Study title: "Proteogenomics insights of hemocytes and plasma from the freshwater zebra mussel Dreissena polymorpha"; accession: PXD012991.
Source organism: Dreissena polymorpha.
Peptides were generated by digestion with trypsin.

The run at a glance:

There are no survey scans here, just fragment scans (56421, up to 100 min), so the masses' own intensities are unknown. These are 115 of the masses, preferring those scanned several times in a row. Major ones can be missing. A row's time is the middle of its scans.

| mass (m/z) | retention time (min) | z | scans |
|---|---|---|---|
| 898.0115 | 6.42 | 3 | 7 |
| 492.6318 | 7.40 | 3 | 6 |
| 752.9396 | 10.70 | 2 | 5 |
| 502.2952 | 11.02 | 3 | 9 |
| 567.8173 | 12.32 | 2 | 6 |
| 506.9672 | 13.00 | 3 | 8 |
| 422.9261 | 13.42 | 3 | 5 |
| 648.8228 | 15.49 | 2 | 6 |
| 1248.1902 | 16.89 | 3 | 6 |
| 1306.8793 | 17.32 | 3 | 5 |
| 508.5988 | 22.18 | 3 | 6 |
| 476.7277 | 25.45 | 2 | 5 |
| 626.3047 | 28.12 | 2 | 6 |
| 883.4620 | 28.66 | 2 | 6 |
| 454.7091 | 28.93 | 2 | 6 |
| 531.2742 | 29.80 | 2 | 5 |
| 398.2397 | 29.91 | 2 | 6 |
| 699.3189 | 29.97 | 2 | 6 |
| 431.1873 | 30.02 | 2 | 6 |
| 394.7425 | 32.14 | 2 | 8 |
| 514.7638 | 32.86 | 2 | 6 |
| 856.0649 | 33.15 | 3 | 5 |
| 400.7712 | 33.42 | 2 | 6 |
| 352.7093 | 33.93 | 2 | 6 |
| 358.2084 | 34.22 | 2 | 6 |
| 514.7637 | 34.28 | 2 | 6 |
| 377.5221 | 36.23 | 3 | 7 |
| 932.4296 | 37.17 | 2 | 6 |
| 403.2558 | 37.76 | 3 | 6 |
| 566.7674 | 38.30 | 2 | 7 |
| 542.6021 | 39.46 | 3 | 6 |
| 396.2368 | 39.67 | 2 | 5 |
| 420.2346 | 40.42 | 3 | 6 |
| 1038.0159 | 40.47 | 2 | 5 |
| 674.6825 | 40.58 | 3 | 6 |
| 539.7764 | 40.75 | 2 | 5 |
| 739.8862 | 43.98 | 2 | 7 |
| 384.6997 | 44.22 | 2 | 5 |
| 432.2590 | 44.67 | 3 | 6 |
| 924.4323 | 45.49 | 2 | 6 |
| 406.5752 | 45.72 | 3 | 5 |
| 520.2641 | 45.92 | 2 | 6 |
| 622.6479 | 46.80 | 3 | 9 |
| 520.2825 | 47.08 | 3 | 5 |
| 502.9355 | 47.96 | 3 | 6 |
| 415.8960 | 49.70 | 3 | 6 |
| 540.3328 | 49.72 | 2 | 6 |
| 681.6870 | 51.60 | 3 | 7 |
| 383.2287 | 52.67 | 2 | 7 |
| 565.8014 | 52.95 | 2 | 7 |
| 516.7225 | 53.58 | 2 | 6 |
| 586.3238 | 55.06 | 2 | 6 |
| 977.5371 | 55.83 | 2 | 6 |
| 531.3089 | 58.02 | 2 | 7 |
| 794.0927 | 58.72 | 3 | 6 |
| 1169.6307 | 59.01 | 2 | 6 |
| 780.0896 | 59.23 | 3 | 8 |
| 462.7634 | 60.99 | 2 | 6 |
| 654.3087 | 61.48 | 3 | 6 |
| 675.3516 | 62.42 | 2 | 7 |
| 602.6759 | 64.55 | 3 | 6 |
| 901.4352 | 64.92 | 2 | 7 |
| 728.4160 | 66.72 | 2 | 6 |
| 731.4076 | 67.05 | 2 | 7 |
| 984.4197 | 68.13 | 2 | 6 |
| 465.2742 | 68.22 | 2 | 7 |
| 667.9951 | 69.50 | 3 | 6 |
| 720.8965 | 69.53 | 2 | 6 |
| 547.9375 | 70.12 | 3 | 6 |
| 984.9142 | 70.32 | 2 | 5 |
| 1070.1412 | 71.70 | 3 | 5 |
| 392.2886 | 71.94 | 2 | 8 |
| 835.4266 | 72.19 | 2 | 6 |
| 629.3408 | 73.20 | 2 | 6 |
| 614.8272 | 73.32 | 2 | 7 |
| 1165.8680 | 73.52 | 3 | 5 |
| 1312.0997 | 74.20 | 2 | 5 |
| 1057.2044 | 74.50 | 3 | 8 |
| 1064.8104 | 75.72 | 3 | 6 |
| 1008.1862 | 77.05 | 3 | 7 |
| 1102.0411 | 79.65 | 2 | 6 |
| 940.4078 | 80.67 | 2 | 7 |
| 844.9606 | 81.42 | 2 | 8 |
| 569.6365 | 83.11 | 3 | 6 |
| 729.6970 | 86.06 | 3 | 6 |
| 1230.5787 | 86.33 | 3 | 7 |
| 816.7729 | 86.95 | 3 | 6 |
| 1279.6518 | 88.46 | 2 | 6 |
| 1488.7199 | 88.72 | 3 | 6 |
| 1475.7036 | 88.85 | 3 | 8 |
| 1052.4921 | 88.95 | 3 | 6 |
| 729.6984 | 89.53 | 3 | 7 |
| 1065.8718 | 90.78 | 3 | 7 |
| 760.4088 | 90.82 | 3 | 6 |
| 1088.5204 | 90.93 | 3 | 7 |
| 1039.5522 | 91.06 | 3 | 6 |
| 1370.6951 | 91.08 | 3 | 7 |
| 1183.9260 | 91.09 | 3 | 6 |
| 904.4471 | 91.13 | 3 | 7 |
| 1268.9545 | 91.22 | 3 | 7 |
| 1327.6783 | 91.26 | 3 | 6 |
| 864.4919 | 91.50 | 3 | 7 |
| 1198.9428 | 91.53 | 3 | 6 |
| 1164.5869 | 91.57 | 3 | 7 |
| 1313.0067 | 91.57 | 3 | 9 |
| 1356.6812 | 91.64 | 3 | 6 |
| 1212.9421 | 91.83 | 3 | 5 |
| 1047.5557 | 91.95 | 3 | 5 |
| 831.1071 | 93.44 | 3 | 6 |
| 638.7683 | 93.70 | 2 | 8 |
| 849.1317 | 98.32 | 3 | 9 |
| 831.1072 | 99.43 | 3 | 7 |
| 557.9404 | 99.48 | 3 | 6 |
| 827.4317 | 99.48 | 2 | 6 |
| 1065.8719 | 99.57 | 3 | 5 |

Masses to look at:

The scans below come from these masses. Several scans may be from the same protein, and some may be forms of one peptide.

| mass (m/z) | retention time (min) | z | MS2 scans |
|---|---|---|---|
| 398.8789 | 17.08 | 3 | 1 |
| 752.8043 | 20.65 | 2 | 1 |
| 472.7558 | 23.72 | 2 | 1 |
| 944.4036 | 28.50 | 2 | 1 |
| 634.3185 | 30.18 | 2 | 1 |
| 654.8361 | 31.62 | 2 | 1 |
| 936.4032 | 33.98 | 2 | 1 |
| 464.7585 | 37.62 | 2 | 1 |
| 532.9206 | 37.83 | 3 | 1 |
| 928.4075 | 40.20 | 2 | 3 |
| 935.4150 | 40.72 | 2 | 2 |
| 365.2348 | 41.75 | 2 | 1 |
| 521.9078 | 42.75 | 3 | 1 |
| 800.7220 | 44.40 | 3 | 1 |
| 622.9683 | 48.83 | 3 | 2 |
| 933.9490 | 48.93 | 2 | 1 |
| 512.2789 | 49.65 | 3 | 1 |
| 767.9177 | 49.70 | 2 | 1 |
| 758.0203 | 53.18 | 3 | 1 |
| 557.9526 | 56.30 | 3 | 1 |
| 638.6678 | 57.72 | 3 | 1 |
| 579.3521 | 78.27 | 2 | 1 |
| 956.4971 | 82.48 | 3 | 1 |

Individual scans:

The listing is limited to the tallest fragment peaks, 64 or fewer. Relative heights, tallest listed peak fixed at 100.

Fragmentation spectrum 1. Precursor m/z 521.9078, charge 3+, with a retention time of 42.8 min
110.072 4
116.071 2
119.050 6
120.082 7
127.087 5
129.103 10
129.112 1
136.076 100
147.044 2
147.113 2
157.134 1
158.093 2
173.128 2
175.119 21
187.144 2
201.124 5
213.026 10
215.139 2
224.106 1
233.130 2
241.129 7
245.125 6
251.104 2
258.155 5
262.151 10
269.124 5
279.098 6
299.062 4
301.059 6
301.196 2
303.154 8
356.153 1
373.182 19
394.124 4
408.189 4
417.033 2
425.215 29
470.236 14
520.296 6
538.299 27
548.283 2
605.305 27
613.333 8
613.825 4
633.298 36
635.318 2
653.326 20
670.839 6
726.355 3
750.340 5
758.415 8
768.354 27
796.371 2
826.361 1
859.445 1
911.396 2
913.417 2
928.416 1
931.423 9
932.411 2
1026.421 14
Assignment: TRDPYYDDLYSR [very high, 99%]
Protein: Uncharacterized protein (DPMN_101644, A0A9D4LI39)
Assignments: 129.112 -> imm(R); 136.076 -> imm(Y); 158.093 -> y1-NH3; 175.119 -> y1; 241.129 -> b2-NH3; 245.125 -> y2-NH3; 251.104 -> internal-YS; 258.155 -> b2; 262.151 -> y2; 279.098 -> internal-YD; 356.153 -> b3-NH3; 373.182 -> b3; 394.124 -> internal-YDD; 408.189 -> y3-NH3; 425.215 -> y3; 470.236 -> b4; 538.299 -> y4; 605.305 -> a5; 633.298 -> b5; 635.318 -> y5-H2O; 653.326 -> y5; 750.340 -> y6-H2O; 768.354 -> y6; 796.371 -> b6; 911.396 -> b7; 931.423 -> y7; 1026.421 -> b8

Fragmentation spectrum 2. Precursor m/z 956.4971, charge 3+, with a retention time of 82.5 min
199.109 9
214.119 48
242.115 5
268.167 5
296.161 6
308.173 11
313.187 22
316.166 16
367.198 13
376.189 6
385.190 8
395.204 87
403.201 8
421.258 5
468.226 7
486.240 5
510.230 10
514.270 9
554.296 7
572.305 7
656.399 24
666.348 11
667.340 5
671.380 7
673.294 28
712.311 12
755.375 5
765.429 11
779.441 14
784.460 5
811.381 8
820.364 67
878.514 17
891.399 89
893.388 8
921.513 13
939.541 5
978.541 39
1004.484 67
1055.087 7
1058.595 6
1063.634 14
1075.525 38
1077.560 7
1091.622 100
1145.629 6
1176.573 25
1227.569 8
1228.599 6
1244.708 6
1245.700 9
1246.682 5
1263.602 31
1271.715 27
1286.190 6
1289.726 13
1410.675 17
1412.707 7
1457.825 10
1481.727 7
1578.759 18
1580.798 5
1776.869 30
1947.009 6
Assignment: NVVSTAVLHGIPTPAFSTALAFYDGYR [very high, 99%]
Protein: 6-phosphogluconate dehydrogenase, decarboxylating (DPMN_119591, A0A9D4GMA0)
Assignments: 199.109 -> internal-PT; 214.119 -> b2; 268.167 -> internal-GIP; 296.161 -> b3-NH3; 308.173 -> internal-LHG; 313.187 -> b3; 316.166 -> internal-PAF; 367.198 -> internal-PTPA; 395.204 -> y3; 403.201 -> internal-PAFS; 421.258 -> internal-AVLH; 510.230 -> y4; 514.270 -> internal-PTPAF; 554.296 -> b6-H2O; 572.305 -> b6; 671.380 -> b7; 673.294 -> y5; 784.460 -> b8; 820.364 -> y6; 891.399 -> y7; 921.513 -> b9; 978.541 -> b10; 1004.484 -> y8; 1063.634 -> a11; 1075.525 -> y9; 1091.622 -> b11; 1176.573 -> y10; 1263.602 -> y11; 1271.715 -> b13-H2O; 1289.726 -> b13; 1410.675 -> y12; 1457.825 -> b15; 1578.759 -> y14; 1776.869 -> y16

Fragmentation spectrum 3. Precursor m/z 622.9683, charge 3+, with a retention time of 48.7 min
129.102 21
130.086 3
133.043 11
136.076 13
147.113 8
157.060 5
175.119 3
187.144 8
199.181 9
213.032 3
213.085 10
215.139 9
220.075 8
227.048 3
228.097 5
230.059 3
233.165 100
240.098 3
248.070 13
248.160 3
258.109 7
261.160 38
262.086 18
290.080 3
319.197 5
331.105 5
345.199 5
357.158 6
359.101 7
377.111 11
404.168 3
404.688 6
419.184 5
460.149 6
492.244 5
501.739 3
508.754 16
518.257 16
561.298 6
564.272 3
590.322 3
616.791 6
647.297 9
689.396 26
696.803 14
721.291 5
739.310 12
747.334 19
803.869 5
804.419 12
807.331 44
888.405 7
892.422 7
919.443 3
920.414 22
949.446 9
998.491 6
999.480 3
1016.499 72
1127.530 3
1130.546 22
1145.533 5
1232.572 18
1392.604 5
Assignment: FIITC(+57.02)SEPDDVRDATK [very high, 99%]
Protein: Sushi domain-containing protein (DPMN_100300, A0A9D4LH93)
Assignments: 129.102 -> y1-H2O; 130.086 -> y1-NH3; 133.043 -> imm(C(cam)); 147.113 -> y1; 187.144 -> internal-IT-CO; 213.085 -> internal-PD; 215.139 -> internal-IT; 220.075 -> internal-C(+57.02)S-CO; 230.059 -> internal-C(+57.02)S-H2O; 233.165 -> a2; 248.070 -> internal-C(+57.02)S; 248.160 -> y2; 261.160 -> b2; 262.086 -> internal-TC(+57.02); 319.197 -> y3; 345.199 -> y6^2+; 359.101 -> internal-C(+57.02)SE-H2O; 377.111 -> internal-C(+57.02)SE; 508.754 -> y9^2+; 564.272 -> y10-H2O^2+; 590.322 -> y5; 616.791 -> y11^2+; 689.396 -> y6; 696.803 -> y12^2+; 747.334 -> y13^2+; 803.869 -> y14^2+; 804.419 -> y7; 919.443 -> y8; 998.491 -> y9-H2O; 999.480 -> y9-NH3; 1016.499 -> y9; 1127.530 -> y10-H2O; 1145.533 -> y10; 1232.572 -> y11; 1392.604 -> y12

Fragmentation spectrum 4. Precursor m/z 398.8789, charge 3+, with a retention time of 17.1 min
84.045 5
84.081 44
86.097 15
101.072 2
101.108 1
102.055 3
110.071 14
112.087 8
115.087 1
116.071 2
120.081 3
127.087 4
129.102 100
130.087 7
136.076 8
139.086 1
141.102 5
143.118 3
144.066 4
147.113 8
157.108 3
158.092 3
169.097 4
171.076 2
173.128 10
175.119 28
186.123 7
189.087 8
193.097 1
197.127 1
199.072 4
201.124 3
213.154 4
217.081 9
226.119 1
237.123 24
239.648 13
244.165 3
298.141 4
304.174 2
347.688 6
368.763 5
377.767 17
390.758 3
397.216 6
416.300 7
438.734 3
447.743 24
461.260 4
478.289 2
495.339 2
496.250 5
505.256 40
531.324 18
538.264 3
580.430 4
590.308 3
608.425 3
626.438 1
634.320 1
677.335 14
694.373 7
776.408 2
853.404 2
Assignment: GKDTVSEFRR [very high, 99%]
Protein: Glucose-methanol-choline oxidoreductase N-terminal domain-containing protein (DPMN_082833, A0A9D4BAI2)
Assignments: 84.045 -> imm(E-H2O); 84.081 -> imm(K-NH3); 101.108 -> imm(K); 102.055 -> imm(E); 112.087 -> imm(R-NH3); 120.081 -> imm(F); 157.108 -> y1-H2O; 158.092 -> y1-NH3; 169.097 -> b2-NH3; 175.119 -> y1; 186.123 -> b2; 239.648 -> y3^2+; 304.174 -> y4^2+; 347.688 -> y5^2+; 397.216 -> y6^2+; 438.734 -> y7-H2O^2+; 447.743 -> y7^2+; 461.260 -> y3-NH3; 478.289 -> y3; 496.250 -> y8-H2O^2+; 505.256 -> y8^2+; 590.308 -> y4-NH3; 677.335 -> y5-NH3; 694.373 -> y5; 776.408 -> y6-NH3

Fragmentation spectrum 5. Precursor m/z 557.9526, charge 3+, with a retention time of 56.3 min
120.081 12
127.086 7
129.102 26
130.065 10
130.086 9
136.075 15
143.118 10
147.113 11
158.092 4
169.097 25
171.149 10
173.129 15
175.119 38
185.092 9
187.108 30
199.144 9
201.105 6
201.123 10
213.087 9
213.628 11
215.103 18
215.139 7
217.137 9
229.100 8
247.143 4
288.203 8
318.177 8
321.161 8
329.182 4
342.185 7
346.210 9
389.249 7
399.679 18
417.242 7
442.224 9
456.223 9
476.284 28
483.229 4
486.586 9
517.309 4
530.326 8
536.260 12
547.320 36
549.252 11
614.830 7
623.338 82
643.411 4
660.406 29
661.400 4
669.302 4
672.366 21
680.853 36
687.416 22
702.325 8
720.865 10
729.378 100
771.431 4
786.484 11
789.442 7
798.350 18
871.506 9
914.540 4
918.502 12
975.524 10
Assignment: VDPDNRWELASTLR [very high, 99%]
Protein: Signal peptidase complex subunit 2 (DPMN_033680, A0A9D4M7G4)
Assignments: 158.092 -> y1-NH3; 175.119 -> y1; 185.092 -> internal-DP-CO; 187.108 -> a2; 213.087 -> internal-DP; 215.103 -> b2; 215.139 -> internal-TL; 288.203 -> y2; 389.249 -> y3; 476.284 -> y4; 483.229 -> internal-PDNR; 486.586 -> y12^3+; 547.320 -> y5; 614.830 -> y10-NH3^2+; 623.338 -> y10^2+; 660.406 -> y6; 680.853 -> y11^2+; 720.865 -> y12-NH3^2+; 729.378 -> y12^2+; 771.431 -> y7-H2O; 789.442 -> y7; 798.350 -> internal-PDNRWE; 975.524 -> y8

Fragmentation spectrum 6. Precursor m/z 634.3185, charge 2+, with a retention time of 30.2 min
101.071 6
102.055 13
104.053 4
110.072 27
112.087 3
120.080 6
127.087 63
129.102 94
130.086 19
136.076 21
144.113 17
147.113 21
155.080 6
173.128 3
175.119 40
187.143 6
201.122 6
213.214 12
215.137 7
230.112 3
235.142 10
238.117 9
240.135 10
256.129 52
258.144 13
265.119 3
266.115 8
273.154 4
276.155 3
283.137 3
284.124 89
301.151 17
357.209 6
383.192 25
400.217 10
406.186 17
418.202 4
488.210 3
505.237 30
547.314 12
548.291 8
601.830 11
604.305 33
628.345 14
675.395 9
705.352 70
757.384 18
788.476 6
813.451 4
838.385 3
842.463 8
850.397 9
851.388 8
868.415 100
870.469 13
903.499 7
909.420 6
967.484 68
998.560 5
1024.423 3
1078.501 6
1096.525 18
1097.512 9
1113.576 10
Assignment: no peptide assigned

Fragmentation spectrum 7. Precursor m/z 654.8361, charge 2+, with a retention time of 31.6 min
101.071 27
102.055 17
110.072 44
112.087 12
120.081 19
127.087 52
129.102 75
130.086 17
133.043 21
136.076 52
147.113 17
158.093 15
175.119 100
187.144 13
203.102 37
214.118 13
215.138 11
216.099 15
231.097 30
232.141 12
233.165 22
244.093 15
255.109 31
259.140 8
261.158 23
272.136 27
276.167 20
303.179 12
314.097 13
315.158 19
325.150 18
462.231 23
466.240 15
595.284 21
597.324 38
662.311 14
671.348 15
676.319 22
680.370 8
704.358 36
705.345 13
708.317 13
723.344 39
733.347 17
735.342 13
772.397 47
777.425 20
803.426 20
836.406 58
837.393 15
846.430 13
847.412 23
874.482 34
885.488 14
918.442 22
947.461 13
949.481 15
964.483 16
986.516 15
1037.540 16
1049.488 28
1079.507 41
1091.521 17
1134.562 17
Assignment: DRYPPPPPVDR [very high, 99%]
Protein: Uncharacterized protein (DPMN_101644, A0A9D4LI39)
Assignments: 112.087 -> imm(R-NH3); 136.076 -> imm(Y); 158.093 -> y1-NH3; 175.119 -> y1; 255.109 -> b2-NH3; 272.136 -> b2; 315.158 -> b5^2+; 597.324 -> y10^2+; 680.370 -> y6; 777.425 -> y7; 874.482 -> y8; 1037.540 -> y9; 1134.562 -> b10

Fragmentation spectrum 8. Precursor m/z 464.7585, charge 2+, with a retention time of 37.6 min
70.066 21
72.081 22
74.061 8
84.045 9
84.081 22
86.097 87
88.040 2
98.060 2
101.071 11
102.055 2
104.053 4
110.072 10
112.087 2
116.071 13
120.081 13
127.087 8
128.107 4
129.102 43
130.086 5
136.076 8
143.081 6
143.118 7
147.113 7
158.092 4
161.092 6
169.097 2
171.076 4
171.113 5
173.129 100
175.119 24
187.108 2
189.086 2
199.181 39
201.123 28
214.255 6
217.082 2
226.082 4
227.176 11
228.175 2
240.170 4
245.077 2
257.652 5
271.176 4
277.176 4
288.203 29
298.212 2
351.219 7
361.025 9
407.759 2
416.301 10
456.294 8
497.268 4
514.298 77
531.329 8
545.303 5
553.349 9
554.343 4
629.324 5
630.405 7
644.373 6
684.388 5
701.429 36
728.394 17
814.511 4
Assignment: TVVDPELR [very high, 98%]
Protein: Glucose-methanol-choline oxidoreductase N-terminal domain-containing protein (DPMN_082833, A0A9D4BAI2)
Assignments: 70.066 -> imm(P); 72.081 -> imm(V); 74.061 -> a1; 84.045 -> imm(E-H2O); 86.097 -> imm(L/I); 88.040 -> imm(D); 102.055 -> imm(E); 112.087 -> imm(R-NH3); 158.092 -> y1-NH3; 173.129 -> a2; 175.119 -> y1; 201.123 -> b2; 257.652 -> y4^2+; 271.176 -> y2-NH3; 288.203 -> y2; 497.268 -> y4-NH3; 514.298 -> y4; 629.324 -> y5; 728.394 -> y6

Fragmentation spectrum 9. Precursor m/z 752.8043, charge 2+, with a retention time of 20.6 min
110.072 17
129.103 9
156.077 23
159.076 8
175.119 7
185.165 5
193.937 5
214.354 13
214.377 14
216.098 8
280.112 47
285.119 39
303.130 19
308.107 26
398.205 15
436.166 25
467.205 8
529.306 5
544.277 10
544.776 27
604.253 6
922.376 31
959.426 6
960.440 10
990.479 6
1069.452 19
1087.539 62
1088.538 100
Assignment: C(+57.02)FQFGSSSHSSHH [very high, 99%]
Protein: Uncharacterized protein (DPMN_093801, A0A9D4L6F1)
Assignments: 110.072 -> imm(H); 156.077 -> y1; 280.112 -> a2; 308.107 -> b2; 436.166 -> b3; 467.205 -> y4; 604.253 -> y5; 922.376 -> y9; 1069.452 -> y10
Likely co-fragmented peptide: SAGSIPGESSTPERK (2+, m/z 751.88): 159.076 -> b2; 216.098 -> b3; 303.130 -> b4; 529.306 -> y4; 1087.539 -> y10

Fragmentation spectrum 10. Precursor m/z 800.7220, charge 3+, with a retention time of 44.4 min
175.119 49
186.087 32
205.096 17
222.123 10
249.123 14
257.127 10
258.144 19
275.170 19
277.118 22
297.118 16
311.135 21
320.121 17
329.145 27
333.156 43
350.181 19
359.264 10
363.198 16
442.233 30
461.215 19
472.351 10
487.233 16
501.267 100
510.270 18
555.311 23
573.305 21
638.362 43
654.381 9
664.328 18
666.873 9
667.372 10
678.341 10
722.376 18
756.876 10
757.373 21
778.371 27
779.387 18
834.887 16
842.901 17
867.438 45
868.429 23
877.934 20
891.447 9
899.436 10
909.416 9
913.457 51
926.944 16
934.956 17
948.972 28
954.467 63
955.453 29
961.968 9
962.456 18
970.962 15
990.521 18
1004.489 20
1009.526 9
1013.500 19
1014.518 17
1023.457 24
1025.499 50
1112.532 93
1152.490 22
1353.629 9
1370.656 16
Assignment: FGQQAALENASK(+43.01)SASGGDKFTSR [moderate, 80%]
Protein: FYN-binding protein (DPMN_083797, A0A9D3YDM2), if the peptide is right
Assignments: 175.119 -> y1; 205.096 -> b2; 333.156 -> b3; 363.198 -> y3; 461.215 -> b4; 510.270 -> y4; 638.362 -> y5; 778.371 -> y15^2+; 842.901 -> y16^2+; 867.438 -> y8; 899.436 -> y17^2+; 934.956 -> y18^2+; 954.467 -> y9; 961.968 -> y19-NH3^2+; 1025.499 -> y10; 1112.532 -> y11; 1353.629 -> y13-NH3; 1370.656 -> y13

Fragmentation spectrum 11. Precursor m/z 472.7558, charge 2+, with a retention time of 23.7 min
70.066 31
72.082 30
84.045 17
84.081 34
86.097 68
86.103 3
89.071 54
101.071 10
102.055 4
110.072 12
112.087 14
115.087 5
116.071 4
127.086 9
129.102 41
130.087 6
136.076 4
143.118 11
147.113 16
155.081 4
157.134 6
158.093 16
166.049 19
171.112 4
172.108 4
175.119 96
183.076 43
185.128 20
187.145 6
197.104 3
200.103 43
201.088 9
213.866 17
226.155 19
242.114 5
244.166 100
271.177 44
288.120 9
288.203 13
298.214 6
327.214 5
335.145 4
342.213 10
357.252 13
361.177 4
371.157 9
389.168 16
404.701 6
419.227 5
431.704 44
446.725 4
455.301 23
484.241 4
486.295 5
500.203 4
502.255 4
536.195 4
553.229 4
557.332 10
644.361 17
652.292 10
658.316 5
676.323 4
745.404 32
Assignment: AQTSAELPK [very high, 99%]
Protein: Uncharacterized protein (DPMN_093801, A0A9D4L6F1)
Assignments: 70.066 -> imm(P); 84.045 -> imm(E-H2O); 84.081 -> imm(K-NH3); 86.097 -> imm(L/I); 101.071 -> imm(Q); 102.055 -> imm(E); 129.102 -> y1-H2O; 130.087 -> y1-NH3; 147.113 -> y1; 172.108 -> a2; 183.076 -> b2-NH3; 200.103 -> b2; 226.155 -> y2-H2O; 244.166 -> y2; 288.120 -> internal-SAE; 357.252 -> y3; 371.157 -> b4-NH3; 389.168 -> internal-TSAE; 486.295 -> y4; 557.332 -> y5; 644.361 -> y6; 745.404 -> y7

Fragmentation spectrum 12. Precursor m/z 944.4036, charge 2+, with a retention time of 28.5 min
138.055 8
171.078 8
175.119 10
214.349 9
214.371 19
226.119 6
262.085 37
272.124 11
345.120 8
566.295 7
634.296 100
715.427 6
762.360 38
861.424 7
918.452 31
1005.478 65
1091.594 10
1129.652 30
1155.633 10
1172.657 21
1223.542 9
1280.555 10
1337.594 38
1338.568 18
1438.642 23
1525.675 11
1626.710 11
Assignment: TC(+57.02)TSTGGW(+31.99)SGVQPTC(+57.02)TR [high, 90%]
Protein: Sushi domain-containing protein (DPMN_100300, A0A9D4LH93)
Assignments: 175.119 -> y1; 226.119 -> internal-QP; 262.085 -> b2; 345.120 -> b3-H2O; 634.296 -> y5; 762.360 -> y6; 861.424 -> y7; 918.452 -> y8; 1005.478 -> y9; 1223.542 -> y10; 1280.555 -> y11; 1337.594 -> y12; 1438.642 -> y13; 1525.675 -> y14; 1626.710 -> y15

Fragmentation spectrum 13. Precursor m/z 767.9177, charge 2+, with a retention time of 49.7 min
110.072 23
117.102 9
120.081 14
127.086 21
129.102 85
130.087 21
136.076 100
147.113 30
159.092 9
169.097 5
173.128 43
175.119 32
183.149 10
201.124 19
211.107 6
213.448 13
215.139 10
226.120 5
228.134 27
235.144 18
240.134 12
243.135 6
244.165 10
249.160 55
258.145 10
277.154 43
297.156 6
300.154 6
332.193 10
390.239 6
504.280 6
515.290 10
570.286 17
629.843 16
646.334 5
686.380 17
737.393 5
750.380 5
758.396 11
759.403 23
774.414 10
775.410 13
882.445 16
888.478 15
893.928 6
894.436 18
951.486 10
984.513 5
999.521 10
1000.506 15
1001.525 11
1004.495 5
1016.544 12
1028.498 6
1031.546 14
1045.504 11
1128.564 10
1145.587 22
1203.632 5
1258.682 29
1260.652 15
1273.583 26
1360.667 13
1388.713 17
Assignment: YLLEQIRDTAGQK [very high, 99%]
Protein: 6-phosphogluconate dehydrogenase, decarboxylating (DPMN_119591, A0A9D4GMA0)
Assignments: 129.102 -> y1-H2O; 130.087 -> y1-NH3; 136.076 -> imm(Y); 147.113 -> y1; 215.139 -> internal-LE-CO; 243.135 -> internal-LE; 249.160 -> a2; 258.145 -> y2-NH3; 277.154 -> b2; 332.193 -> y3; 390.239 -> b3; 504.280 -> y5; 629.843 -> y11^2+; 686.380 -> y12^2+; 759.403 -> precursor-NH3^2+; 775.410 -> y7; 888.478 -> y8; 999.521 -> y9-NH3; 1016.544 -> y9; 1031.546 -> b8; 1128.564 -> y10-NH3; 1145.587 -> y10; 1203.632 -> b10; 1258.682 -> y11; 1260.652 -> b11; 1388.713 -> b12

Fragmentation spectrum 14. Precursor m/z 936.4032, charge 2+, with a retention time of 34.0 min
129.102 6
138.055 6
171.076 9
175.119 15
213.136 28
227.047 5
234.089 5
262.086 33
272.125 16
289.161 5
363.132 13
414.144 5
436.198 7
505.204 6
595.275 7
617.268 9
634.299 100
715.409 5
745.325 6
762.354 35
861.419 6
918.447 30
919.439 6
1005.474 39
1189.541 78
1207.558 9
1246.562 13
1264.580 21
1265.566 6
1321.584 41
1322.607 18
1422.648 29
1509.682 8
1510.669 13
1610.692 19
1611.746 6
Compared with scan 12, this peptide measures about 16.00 Da lighter. Shared peaks include that scan's b2, y1, y5, y6, y7, y8 and y9. Moved by the same mass: that scan's y10 to 1207.558, y11 to 1264.580, y12 to 1321.584, y13 to 1422.648, y14 to 1509.682.
Assignment: TC(+57.02)TSTGGW(+15.99)SGVQPTC(+57.02)TR [high, 90%]
Protein: Sushi domain-containing protein (DPMN_100300, A0A9D4LH93)
Assignments: 175.119 -> y1; 234.089 -> a2; 262.086 -> b2; 363.132 -> b3; 436.198 -> y3; 595.275 -> y10-H2O^2+; 617.268 -> y5-NH3; 634.299 -> y5; 745.325 -> y6-NH3; 762.354 -> y6; 861.419 -> y7; 918.447 -> y8; 1005.474 -> y9; 1189.541 -> y10-H2O; 1207.558 -> y10; 1246.562 -> y11-H2O; 1264.580 -> y11; 1321.584 -> y12; 1422.648 -> y13; 1509.682 -> y14; 1610.692 -> y15

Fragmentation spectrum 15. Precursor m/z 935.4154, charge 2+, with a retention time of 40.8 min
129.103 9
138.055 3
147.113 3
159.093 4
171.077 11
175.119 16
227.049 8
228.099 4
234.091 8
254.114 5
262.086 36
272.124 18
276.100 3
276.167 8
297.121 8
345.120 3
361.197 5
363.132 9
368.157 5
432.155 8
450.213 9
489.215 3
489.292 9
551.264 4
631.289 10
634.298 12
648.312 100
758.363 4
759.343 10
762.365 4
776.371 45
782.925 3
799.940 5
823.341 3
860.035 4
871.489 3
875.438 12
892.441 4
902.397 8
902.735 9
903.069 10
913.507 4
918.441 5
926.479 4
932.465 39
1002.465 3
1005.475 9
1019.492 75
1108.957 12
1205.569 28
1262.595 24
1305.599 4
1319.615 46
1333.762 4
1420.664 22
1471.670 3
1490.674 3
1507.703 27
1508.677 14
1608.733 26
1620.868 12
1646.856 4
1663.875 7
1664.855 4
Compared with scan 14, this peptide measures about 1.98 Da lighter. Shared peaks include that scan's b2, b3 and y1. Shifted by that mass: that scan's y10 to 1205.569, y11 to 1262.595, y12 to 1319.615, y13 to 1420.664, y14 to 1507.703.
Assignment: TC(+57.02)TSTGGWSGVQPTC(+71.04)TR [high, 90%]
Protein: Sushi domain-containing protein (DPMN_100300, A0A9D4LH93)
Assignments: 159.093 -> imm(W); 175.119 -> y1; 234.091 -> a2; 262.086 -> b2; 276.100 -> internal-TC(+71.04); 276.167 -> y2; 345.120 -> b3-H2O; 363.132 -> b3; 432.155 -> b4-H2O; 450.213 -> y3; 551.264 -> y4; 631.289 -> y5-NH3; 648.312 -> y5; 758.363 -> y6-H2O; 759.343 -> y6-NH3; 776.371 -> y6; 875.438 -> y7; 932.465 -> y8; 1002.465 -> y9-NH3; 1019.492 -> y9; 1205.569 -> y10; 1262.595 -> y11; 1319.615 -> y12; 1420.664 -> y13; 1490.674 -> y14-NH3; 1507.703 -> y14; 1608.733 -> y15

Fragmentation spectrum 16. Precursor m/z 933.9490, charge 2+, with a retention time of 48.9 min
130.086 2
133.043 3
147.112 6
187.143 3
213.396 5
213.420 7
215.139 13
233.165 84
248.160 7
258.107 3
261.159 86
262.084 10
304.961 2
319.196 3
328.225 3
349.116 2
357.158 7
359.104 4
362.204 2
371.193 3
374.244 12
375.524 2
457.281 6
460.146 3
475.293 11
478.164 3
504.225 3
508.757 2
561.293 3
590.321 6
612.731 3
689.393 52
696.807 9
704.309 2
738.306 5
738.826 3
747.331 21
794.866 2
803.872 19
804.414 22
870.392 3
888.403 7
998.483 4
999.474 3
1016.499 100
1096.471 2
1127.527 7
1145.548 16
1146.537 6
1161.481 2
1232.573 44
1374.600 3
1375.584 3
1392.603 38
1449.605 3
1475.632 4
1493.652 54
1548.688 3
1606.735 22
Same neutral mass as scan 3, at another charge and at about the same time. The peaks in common include scan 3's y9, y9^2+, y10, y11, y12, y12^2+, y13^2+ and y14^2+.
Assignment: FIITC(+57.02)SEPDDVRDATK [very high, 99%]
Protein: Sushi domain-containing protein (DPMN_100300, A0A9D4LH93)
Assignments: 130.086 -> y1-NH3; 133.043 -> imm(C(cam)); 147.112 -> y1; 187.143 -> internal-IT-CO; 215.139 -> internal-IT; 233.165 -> a2; 248.160 -> y2; 261.159 -> b2; 262.084 -> internal-TC(+57.02); 319.196 -> y3; 328.225 -> internal-IIT; 349.116 -> internal-TC(+57.02)S; 374.244 -> b3; 457.281 -> b4-H2O; 475.293 -> b4; 508.757 -> y9^2+; 590.321 -> y5; 689.393 -> y6; 696.807 -> y12^2+; 738.826 -> y13-NH3^2+; 747.331 -> y13^2+; 794.866 -> y14-H2O^2+; 803.872 -> y14^2+; 804.414 -> y7; 998.483 -> y9-H2O; 999.474 -> y9-NH3; 1016.499 -> y9; 1127.527 -> y10-H2O; 1145.548 -> y10; 1232.573 -> y11; 1374.600 -> y12-H2O; 1375.584 -> y12-NH3; 1392.603 -> y12; 1475.632 -> y13-H2O; 1493.652 -> y13; 1548.688 -> b13; 1606.735 -> y14

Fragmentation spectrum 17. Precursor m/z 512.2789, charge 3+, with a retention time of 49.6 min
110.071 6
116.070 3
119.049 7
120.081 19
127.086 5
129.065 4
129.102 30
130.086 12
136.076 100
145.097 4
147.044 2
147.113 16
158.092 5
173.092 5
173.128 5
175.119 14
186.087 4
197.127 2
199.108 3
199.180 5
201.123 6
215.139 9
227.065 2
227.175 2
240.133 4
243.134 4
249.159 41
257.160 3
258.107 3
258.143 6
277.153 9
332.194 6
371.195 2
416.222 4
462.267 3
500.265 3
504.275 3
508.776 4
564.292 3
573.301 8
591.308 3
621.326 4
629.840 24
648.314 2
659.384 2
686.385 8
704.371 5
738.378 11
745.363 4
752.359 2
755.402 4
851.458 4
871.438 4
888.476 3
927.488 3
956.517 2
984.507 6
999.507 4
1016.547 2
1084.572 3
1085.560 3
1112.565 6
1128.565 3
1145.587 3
The same neutral mass as scan 13, in a different charge state and at about the same time. Shared peaks include that scan's y1, y3, y5, y8, y9, y10, y11^2+ and y12^2+.
Assignment: YLLEQIRDTAGQK [very high, 99%]
Protein: 6-phosphogluconate dehydrogenase, decarboxylating (DPMN_119591, A0A9D4GMA0)
Assignments: 129.065 -> internal-AG; 129.102 -> y1-H2O; 130.086 -> y1-NH3; 136.076 -> imm(Y); 145.097 -> internal-TA-CO; 147.113 -> y1; 158.092 -> internal-GQ-CO; 173.092 -> internal-TA; 186.087 -> internal-GQ; 199.180 -> internal-LL-CO; 215.139 -> internal-LE-CO; 227.175 -> internal-LL; 243.134 -> internal-LE; 249.159 -> a2; 257.160 -> y2-H2O; 258.107 -> internal-EQ; 258.143 -> y2-NH3; 277.153 -> b2; 332.194 -> y3; 371.195 -> internal-LEQ; 500.265 -> y9-NH3^2+; 504.275 -> y5; 508.776 -> y9^2+; 564.292 -> y10-H2O^2+; 573.301 -> y10^2+; 621.326 -> y11-NH3^2+; 629.840 -> y11^2+; 686.385 -> y12^2+; 888.476 -> y8; 999.507 -> y9-NH3; 1016.547 -> y9; 1128.565 -> y10-NH3; 1145.587 -> y10

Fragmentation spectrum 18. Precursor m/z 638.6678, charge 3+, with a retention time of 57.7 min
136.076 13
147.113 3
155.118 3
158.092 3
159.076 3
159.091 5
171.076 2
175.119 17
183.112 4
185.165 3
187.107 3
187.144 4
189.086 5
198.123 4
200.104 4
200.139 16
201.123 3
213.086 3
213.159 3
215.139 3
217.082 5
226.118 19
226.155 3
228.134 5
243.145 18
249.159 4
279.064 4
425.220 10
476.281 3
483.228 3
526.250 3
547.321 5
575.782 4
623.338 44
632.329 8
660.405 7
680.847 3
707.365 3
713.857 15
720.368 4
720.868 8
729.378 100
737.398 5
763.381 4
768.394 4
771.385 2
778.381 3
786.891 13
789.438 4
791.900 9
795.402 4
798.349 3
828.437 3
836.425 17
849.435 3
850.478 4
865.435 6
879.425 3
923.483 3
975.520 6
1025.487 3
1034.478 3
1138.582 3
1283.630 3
Compared with scan 5, the neutral mass is about 242.15 Da heavier. The peaks in common include that scan's y4, y5, y6, y7, y8, y10^2+, y11^2+ and y12^2+.
Assignment: AK(+43.01)VDPDNRWELASTLR [high, 85%]
Protein: Signal peptidase complex subunit 2 (DPMN_033680, A0A9D4M7G4)
Assignments: 158.092 -> y1-NH3; 159.076 -> internal-AS; 159.091 -> imm(W); 171.076 -> internal-ST-H2O; 175.119 -> y1; 187.144 -> internal-TL-CO; 189.086 -> internal-ST; 213.086 -> internal-DP; 215.139 -> internal-TL; 226.118 -> b2-NH3; 243.145 -> b2; 476.281 -> y4; 483.228 -> internal-PDNR; 547.321 -> y5; 623.338 -> y10^2+; 660.405 -> y6; 680.847 -> y11^2+; 720.368 -> y12-H2O^2+; 720.868 -> y12-NH3^2+; 729.378 -> y12^2+; 763.381 -> b13^2+; 778.381 -> y13-NH3^2+; 786.891 -> y13^2+; 789.438 -> y7; 798.349 -> internal-PDNRWE; 836.425 -> y14^2+; 975.520 -> y8

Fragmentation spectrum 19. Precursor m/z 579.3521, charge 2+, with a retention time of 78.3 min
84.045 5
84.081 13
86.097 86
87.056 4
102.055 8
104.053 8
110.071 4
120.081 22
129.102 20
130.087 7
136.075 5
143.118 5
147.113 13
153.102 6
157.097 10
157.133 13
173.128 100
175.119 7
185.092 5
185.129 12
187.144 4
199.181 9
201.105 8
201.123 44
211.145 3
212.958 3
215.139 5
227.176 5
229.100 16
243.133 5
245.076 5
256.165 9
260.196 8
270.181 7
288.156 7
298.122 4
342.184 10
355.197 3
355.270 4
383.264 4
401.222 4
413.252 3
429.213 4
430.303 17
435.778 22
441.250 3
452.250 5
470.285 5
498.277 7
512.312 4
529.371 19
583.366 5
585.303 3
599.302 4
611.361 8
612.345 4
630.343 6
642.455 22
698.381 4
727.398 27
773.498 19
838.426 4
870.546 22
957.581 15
Assignment: SLSPMIVGLLK [very high, 99%]
Protein: Serine/threonine-protein phosphatase 2A activator (DPMN_151366, A0A9D4J6E6)
Assignments: 84.081 -> imm(K-NH3); 86.097 -> imm(L/I); 104.053 -> imm(M); 129.102 -> y1-H2O; 130.087 -> y1-NH3; 147.113 -> y1; 157.097 -> internal-VG; 173.128 -> a2; 185.092 -> internal-SP; 199.181 -> internal-LL-CO; 201.105 -> internal-PM-CO; 201.123 -> b2; 227.176 -> internal-LL; 229.100 -> internal-PM; 260.196 -> y2; 270.181 -> internal-IVG; 288.156 -> b3; 342.184 -> internal-PMI; 355.270 -> y3-H2O; 383.264 -> internal-IVGL; 401.222 -> internal-MIVG; 430.303 -> y4; 435.778 -> y8^2+; 441.250 -> internal-PMIV; 470.285 -> y9-H2O^2+; 498.277 -> internal-PMIVG; 529.371 -> y5; 611.361 -> internal-PMIVGL; 642.455 -> y6; 773.498 -> y7; 870.546 -> y8; 957.581 -> y9

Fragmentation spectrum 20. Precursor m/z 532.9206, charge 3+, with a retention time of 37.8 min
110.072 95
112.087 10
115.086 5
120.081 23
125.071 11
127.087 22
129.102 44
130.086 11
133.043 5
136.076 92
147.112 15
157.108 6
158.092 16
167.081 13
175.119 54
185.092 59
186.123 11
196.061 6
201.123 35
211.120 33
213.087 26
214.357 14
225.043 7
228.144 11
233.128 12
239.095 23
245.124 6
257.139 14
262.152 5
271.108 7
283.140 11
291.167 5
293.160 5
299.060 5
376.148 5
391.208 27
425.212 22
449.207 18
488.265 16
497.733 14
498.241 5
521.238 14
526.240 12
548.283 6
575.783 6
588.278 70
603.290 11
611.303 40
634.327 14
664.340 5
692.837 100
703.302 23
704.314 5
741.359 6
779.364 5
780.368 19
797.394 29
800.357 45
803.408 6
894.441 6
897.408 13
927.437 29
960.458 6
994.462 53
Assignment: DPYARPPPDYYSR [very high, 99%]
Protein: Uncharacterized protein (DPMN_101644, A0A9D4LI39)
Assignments: 112.087 -> imm(R-NH3); 136.076 -> imm(Y); 157.108 -> y1-H2O; 158.092 -> y1-NH3; 175.119 -> y1; 185.092 -> a2; 213.087 -> b2; 228.144 -> internal-AR; 245.124 -> y2-NH3; 262.152 -> y2; 376.148 -> b3; 391.208 -> internal-YAR; 425.212 -> y3; 449.207 -> y7^2+; 497.733 -> y8^2+; 575.783 -> y9^2+; 588.278 -> y4; 603.290 -> b5; 611.303 -> y10^2+; 692.837 -> y11^2+; 703.302 -> y5; 741.359 -> y12^2+; 780.368 -> b7-NH3; 797.394 -> b7; 800.357 -> y6; 894.441 -> b8; 897.408 -> y7; 994.462 -> y8

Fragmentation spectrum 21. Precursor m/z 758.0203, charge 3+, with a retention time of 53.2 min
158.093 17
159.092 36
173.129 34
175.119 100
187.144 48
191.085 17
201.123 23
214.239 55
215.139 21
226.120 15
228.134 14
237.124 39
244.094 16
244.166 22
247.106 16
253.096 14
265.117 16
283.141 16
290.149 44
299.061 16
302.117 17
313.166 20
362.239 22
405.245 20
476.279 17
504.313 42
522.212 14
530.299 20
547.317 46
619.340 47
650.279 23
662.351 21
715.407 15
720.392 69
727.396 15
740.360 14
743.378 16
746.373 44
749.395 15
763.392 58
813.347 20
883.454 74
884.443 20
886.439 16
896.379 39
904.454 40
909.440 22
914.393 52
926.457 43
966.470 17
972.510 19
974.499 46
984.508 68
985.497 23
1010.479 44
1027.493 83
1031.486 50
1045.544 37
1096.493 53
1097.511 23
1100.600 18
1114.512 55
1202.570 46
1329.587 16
Assignment: KYDDQYTLSMTYTDAASK(+43.01)K [moderate, 70%]; or KYDDQYTLSMTYTDAASKK(+43.01) [very low, 20%]
Protein: Signal peptidase complex subunit 2 (DPMN_033680, A0A9D4M7G4)
Assignments (top candidate): 253.096 -> b4-NH3^2+; 405.245 -> y3; 476.279 -> y4; 522.212 -> b4; 530.299 -> y5-NH3; 547.317 -> y5; 650.279 -> b5; 662.351 -> y6; 746.373 -> y7-NH3; 763.392 -> y7; 813.347 -> b6; 896.379 -> b7-H2O; 909.440 -> y8-NH3; 914.393 -> b7; 926.457 -> y8; 1010.479 -> y9-NH3; 1027.493 -> b8; 1096.493 -> b9-H2O; 1114.512 -> b9; 1329.587 -> b11-NH3

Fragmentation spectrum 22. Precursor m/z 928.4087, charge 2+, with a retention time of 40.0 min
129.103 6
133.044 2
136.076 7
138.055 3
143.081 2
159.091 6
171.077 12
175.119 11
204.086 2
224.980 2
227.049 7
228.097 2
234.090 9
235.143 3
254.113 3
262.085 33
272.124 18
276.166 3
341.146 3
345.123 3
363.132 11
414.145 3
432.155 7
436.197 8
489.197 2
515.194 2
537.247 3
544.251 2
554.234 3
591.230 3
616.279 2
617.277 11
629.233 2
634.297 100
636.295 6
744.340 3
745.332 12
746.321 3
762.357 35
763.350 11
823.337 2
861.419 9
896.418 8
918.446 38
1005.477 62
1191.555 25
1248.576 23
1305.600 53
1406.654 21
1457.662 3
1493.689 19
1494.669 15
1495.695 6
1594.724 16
Relative to scan 15, the neutral mass is about 14.01 Da lighter. The peaks in common include scan 15's b2, b3, y1 and y2. Shifted by that mass: that scan's y3 to 436.197, y4 to 537.247, y5 to 634.297, y6 to 762.357, y7 to 861.419.
Assignment: TC(+57.02)TSTGGWSGVQPTC(+57.02)TR [very high, 99%]
Protein: Sushi domain-containing protein (DPMN_100300, A0A9D4LH93)
Assignments: 133.044 -> imm(C(cam)); 159.091 -> imm(W); 175.119 -> y1; 234.090 -> a2; 262.085 -> b2; 276.166 -> y2; 345.123 -> b3-H2O; 363.132 -> b3; 432.155 -> b4-H2O; 436.197 -> y3; 537.247 -> y4; 617.277 -> y5-NH3; 634.297 -> y5; 744.340 -> y6-H2O; 745.332 -> y6-NH3; 762.357 -> y6; 861.419 -> y7; 918.446 -> y8; 1005.477 -> y9; 1191.555 -> y10; 1248.576 -> y11; 1305.600 -> y12; 1406.654 -> y13; 1493.689 -> y14; 1594.724 -> y15

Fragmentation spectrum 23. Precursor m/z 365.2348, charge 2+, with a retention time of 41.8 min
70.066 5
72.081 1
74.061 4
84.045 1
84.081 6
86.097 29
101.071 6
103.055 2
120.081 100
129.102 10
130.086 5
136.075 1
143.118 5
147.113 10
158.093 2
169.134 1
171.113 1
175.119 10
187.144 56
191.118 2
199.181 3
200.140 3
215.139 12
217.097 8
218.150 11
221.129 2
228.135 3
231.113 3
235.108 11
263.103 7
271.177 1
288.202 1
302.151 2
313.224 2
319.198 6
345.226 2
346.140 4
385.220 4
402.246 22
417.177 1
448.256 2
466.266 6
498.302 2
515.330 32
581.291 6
Assignment: TLIGGIR [very high, 99%]
Protein: Glucose-methanol-choline oxidoreductase N-terminal domain-containing protein (DPMN_082833, A0A9D4BAI2)
Assignments: 74.061 -> a1; 86.097 -> imm(L/I); 143.118 -> internal-IG-CO; 158.093 -> y1-NH3; 171.113 -> internal-IG; 175.119 -> y1; 187.144 -> a2; 215.139 -> b2; 228.135 -> internal-IGG; 271.177 -> y2-NH3; 288.202 -> y2; 345.226 -> y3; 385.220 -> y4-NH3; 402.246 -> y4; 498.302 -> y5-NH3; 515.330 -> y5

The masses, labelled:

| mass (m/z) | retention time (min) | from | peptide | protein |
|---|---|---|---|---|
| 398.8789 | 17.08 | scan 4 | GKDTVSEFRR | Glucose-methanol-choline oxidoreductase N-terminal domain-containing protein (A0A9D4BAI2) |
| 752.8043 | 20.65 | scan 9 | C(+57.02)FQFGSSSHSSHH | Uncharacterized protein (A0A9D4L6F1) |
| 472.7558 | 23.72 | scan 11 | AQTSAELPK | Uncharacterized protein (A0A9D4L6F1) |
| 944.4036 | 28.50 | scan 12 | TC(+57.02)TSTGGW(+31.99)SGVQPTC(+57.02)TR | Sushi domain-containing protein (A0A9D4LH93) |
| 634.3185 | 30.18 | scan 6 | no label | - |
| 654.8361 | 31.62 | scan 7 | DRYPPPPPVDR | Uncharacterized protein (A0A9D4LI39) |
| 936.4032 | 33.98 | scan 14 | TC(+57.02)TSTGGW(+15.99)SGVQPTC(+57.02)TR | Sushi domain-containing protein (A0A9D4LH93) |
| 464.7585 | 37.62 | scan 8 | TVVDPELR | Glucose-methanol-choline oxidoreductase N-terminal domain-containing protein (A0A9D4BAI2) |
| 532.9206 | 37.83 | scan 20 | DPYARPPPDYYSR | Uncharacterized protein (A0A9D4LI39) |
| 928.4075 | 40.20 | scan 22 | TC(+57.02)TSTGGWSGVQPTC(+57.02)TR | Sushi domain-containing protein (A0A9D4LH93) |
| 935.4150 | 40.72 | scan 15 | TC(+57.02)TSTGGWSGVQPTC(+71.04)TR | Sushi domain-containing protein (A0A9D4LH93) |
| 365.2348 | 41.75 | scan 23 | TLIGGIR | Glucose-methanol-choline oxidoreductase N-terminal domain-containing protein (A0A9D4BAI2) |
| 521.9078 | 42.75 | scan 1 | TRDPYYDDLYSR | Uncharacterized protein (A0A9D4LI39) |
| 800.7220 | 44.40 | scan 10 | FGQQAALENASK(+43.01)SASGGDKFTSR (uncertain) | FYN-binding protein (A0A9D3YDM2), if the peptide is right |
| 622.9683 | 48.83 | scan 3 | FIITC(+57.02)SEPDDVRDATK | Sushi domain-containing protein (A0A9D4LH93) |
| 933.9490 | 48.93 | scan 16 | FIITC(+57.02)SEPDDVRDATK | Sushi domain-containing protein (A0A9D4LH93) |
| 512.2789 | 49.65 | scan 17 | YLLEQIRDTAGQK | 6-phosphogluconate dehydrogenase, decarboxylating (A0A9D4GMA0) |
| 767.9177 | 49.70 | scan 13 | YLLEQIRDTAGQK | 6-phosphogluconate dehydrogenase, decarboxylating (A0A9D4GMA0) |
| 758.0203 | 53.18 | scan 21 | KYDDQYTLSMTYTDAASK(+43.01)K (site uncertain) | Signal peptidase complex subunit 2 (A0A9D4M7G4) |
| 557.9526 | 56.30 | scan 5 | VDPDNRWELASTLR | Signal peptidase complex subunit 2 (A0A9D4M7G4) |
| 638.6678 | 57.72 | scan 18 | AK(+43.01)VDPDNRWELASTLR | Signal peptidase complex subunit 2 (A0A9D4M7G4) |
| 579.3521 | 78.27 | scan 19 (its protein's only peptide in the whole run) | SLSPMIVGLLK | Serine/threonine-protein phosphatase 2A activator (A0A9D4J6E6) (rests on one peptide) |
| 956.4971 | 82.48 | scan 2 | NVVSTAVLHGIPTPAFSTALAFYDGYR | 6-phosphogluconate dehydrogenase, decarboxylating (A0A9D4GMA0) |

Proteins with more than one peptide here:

- Scans 1, 7 and 20: 3 peptides of Uncharacterized protein (DPMN_101644, A0A9D4LI39). These scans cover residues 144-154, 181-193 and 202-213 of its 215 residues.
- Scans 2, 13 and 17: 2 peptides of 6-phosphogluconate dehydrogenase, decarboxylating (DPMN_119591, A0A9D4GMA0). These scans cover residues 250-262 and 409-435 of its 484 residues.
- Scans 3, 12, 14, 15, 16 and 22: 2 peptides of Sushi domain-containing protein (DPMN_100300, A0A9D4LH93). These scans cover residues 534-549 and 577-593 of its 611 residues.
- Scans 4, 8 and 23: 3 peptides of Glucose-methanol-choline oxidoreductase N-terminal domain-containing protein (DPMN_082833, A0A9D4BAI2). These scans cover residues 469-475, 540-547 and 587-596 of its 598 residues.
- Scans 5, 18 and 21: 3 peptides of Signal peptidase complex subunit 2 (DPMN_033680, A0A9D4M7G4). These scans cover residues 122-156 of its 198 residues.
- Scans 9 and 11: 2 peptides of Uncharacterized protein (DPMN_093801, A0A9D4L6F1). These scans cover residues 18-26 and 89-101 of its 101 residues.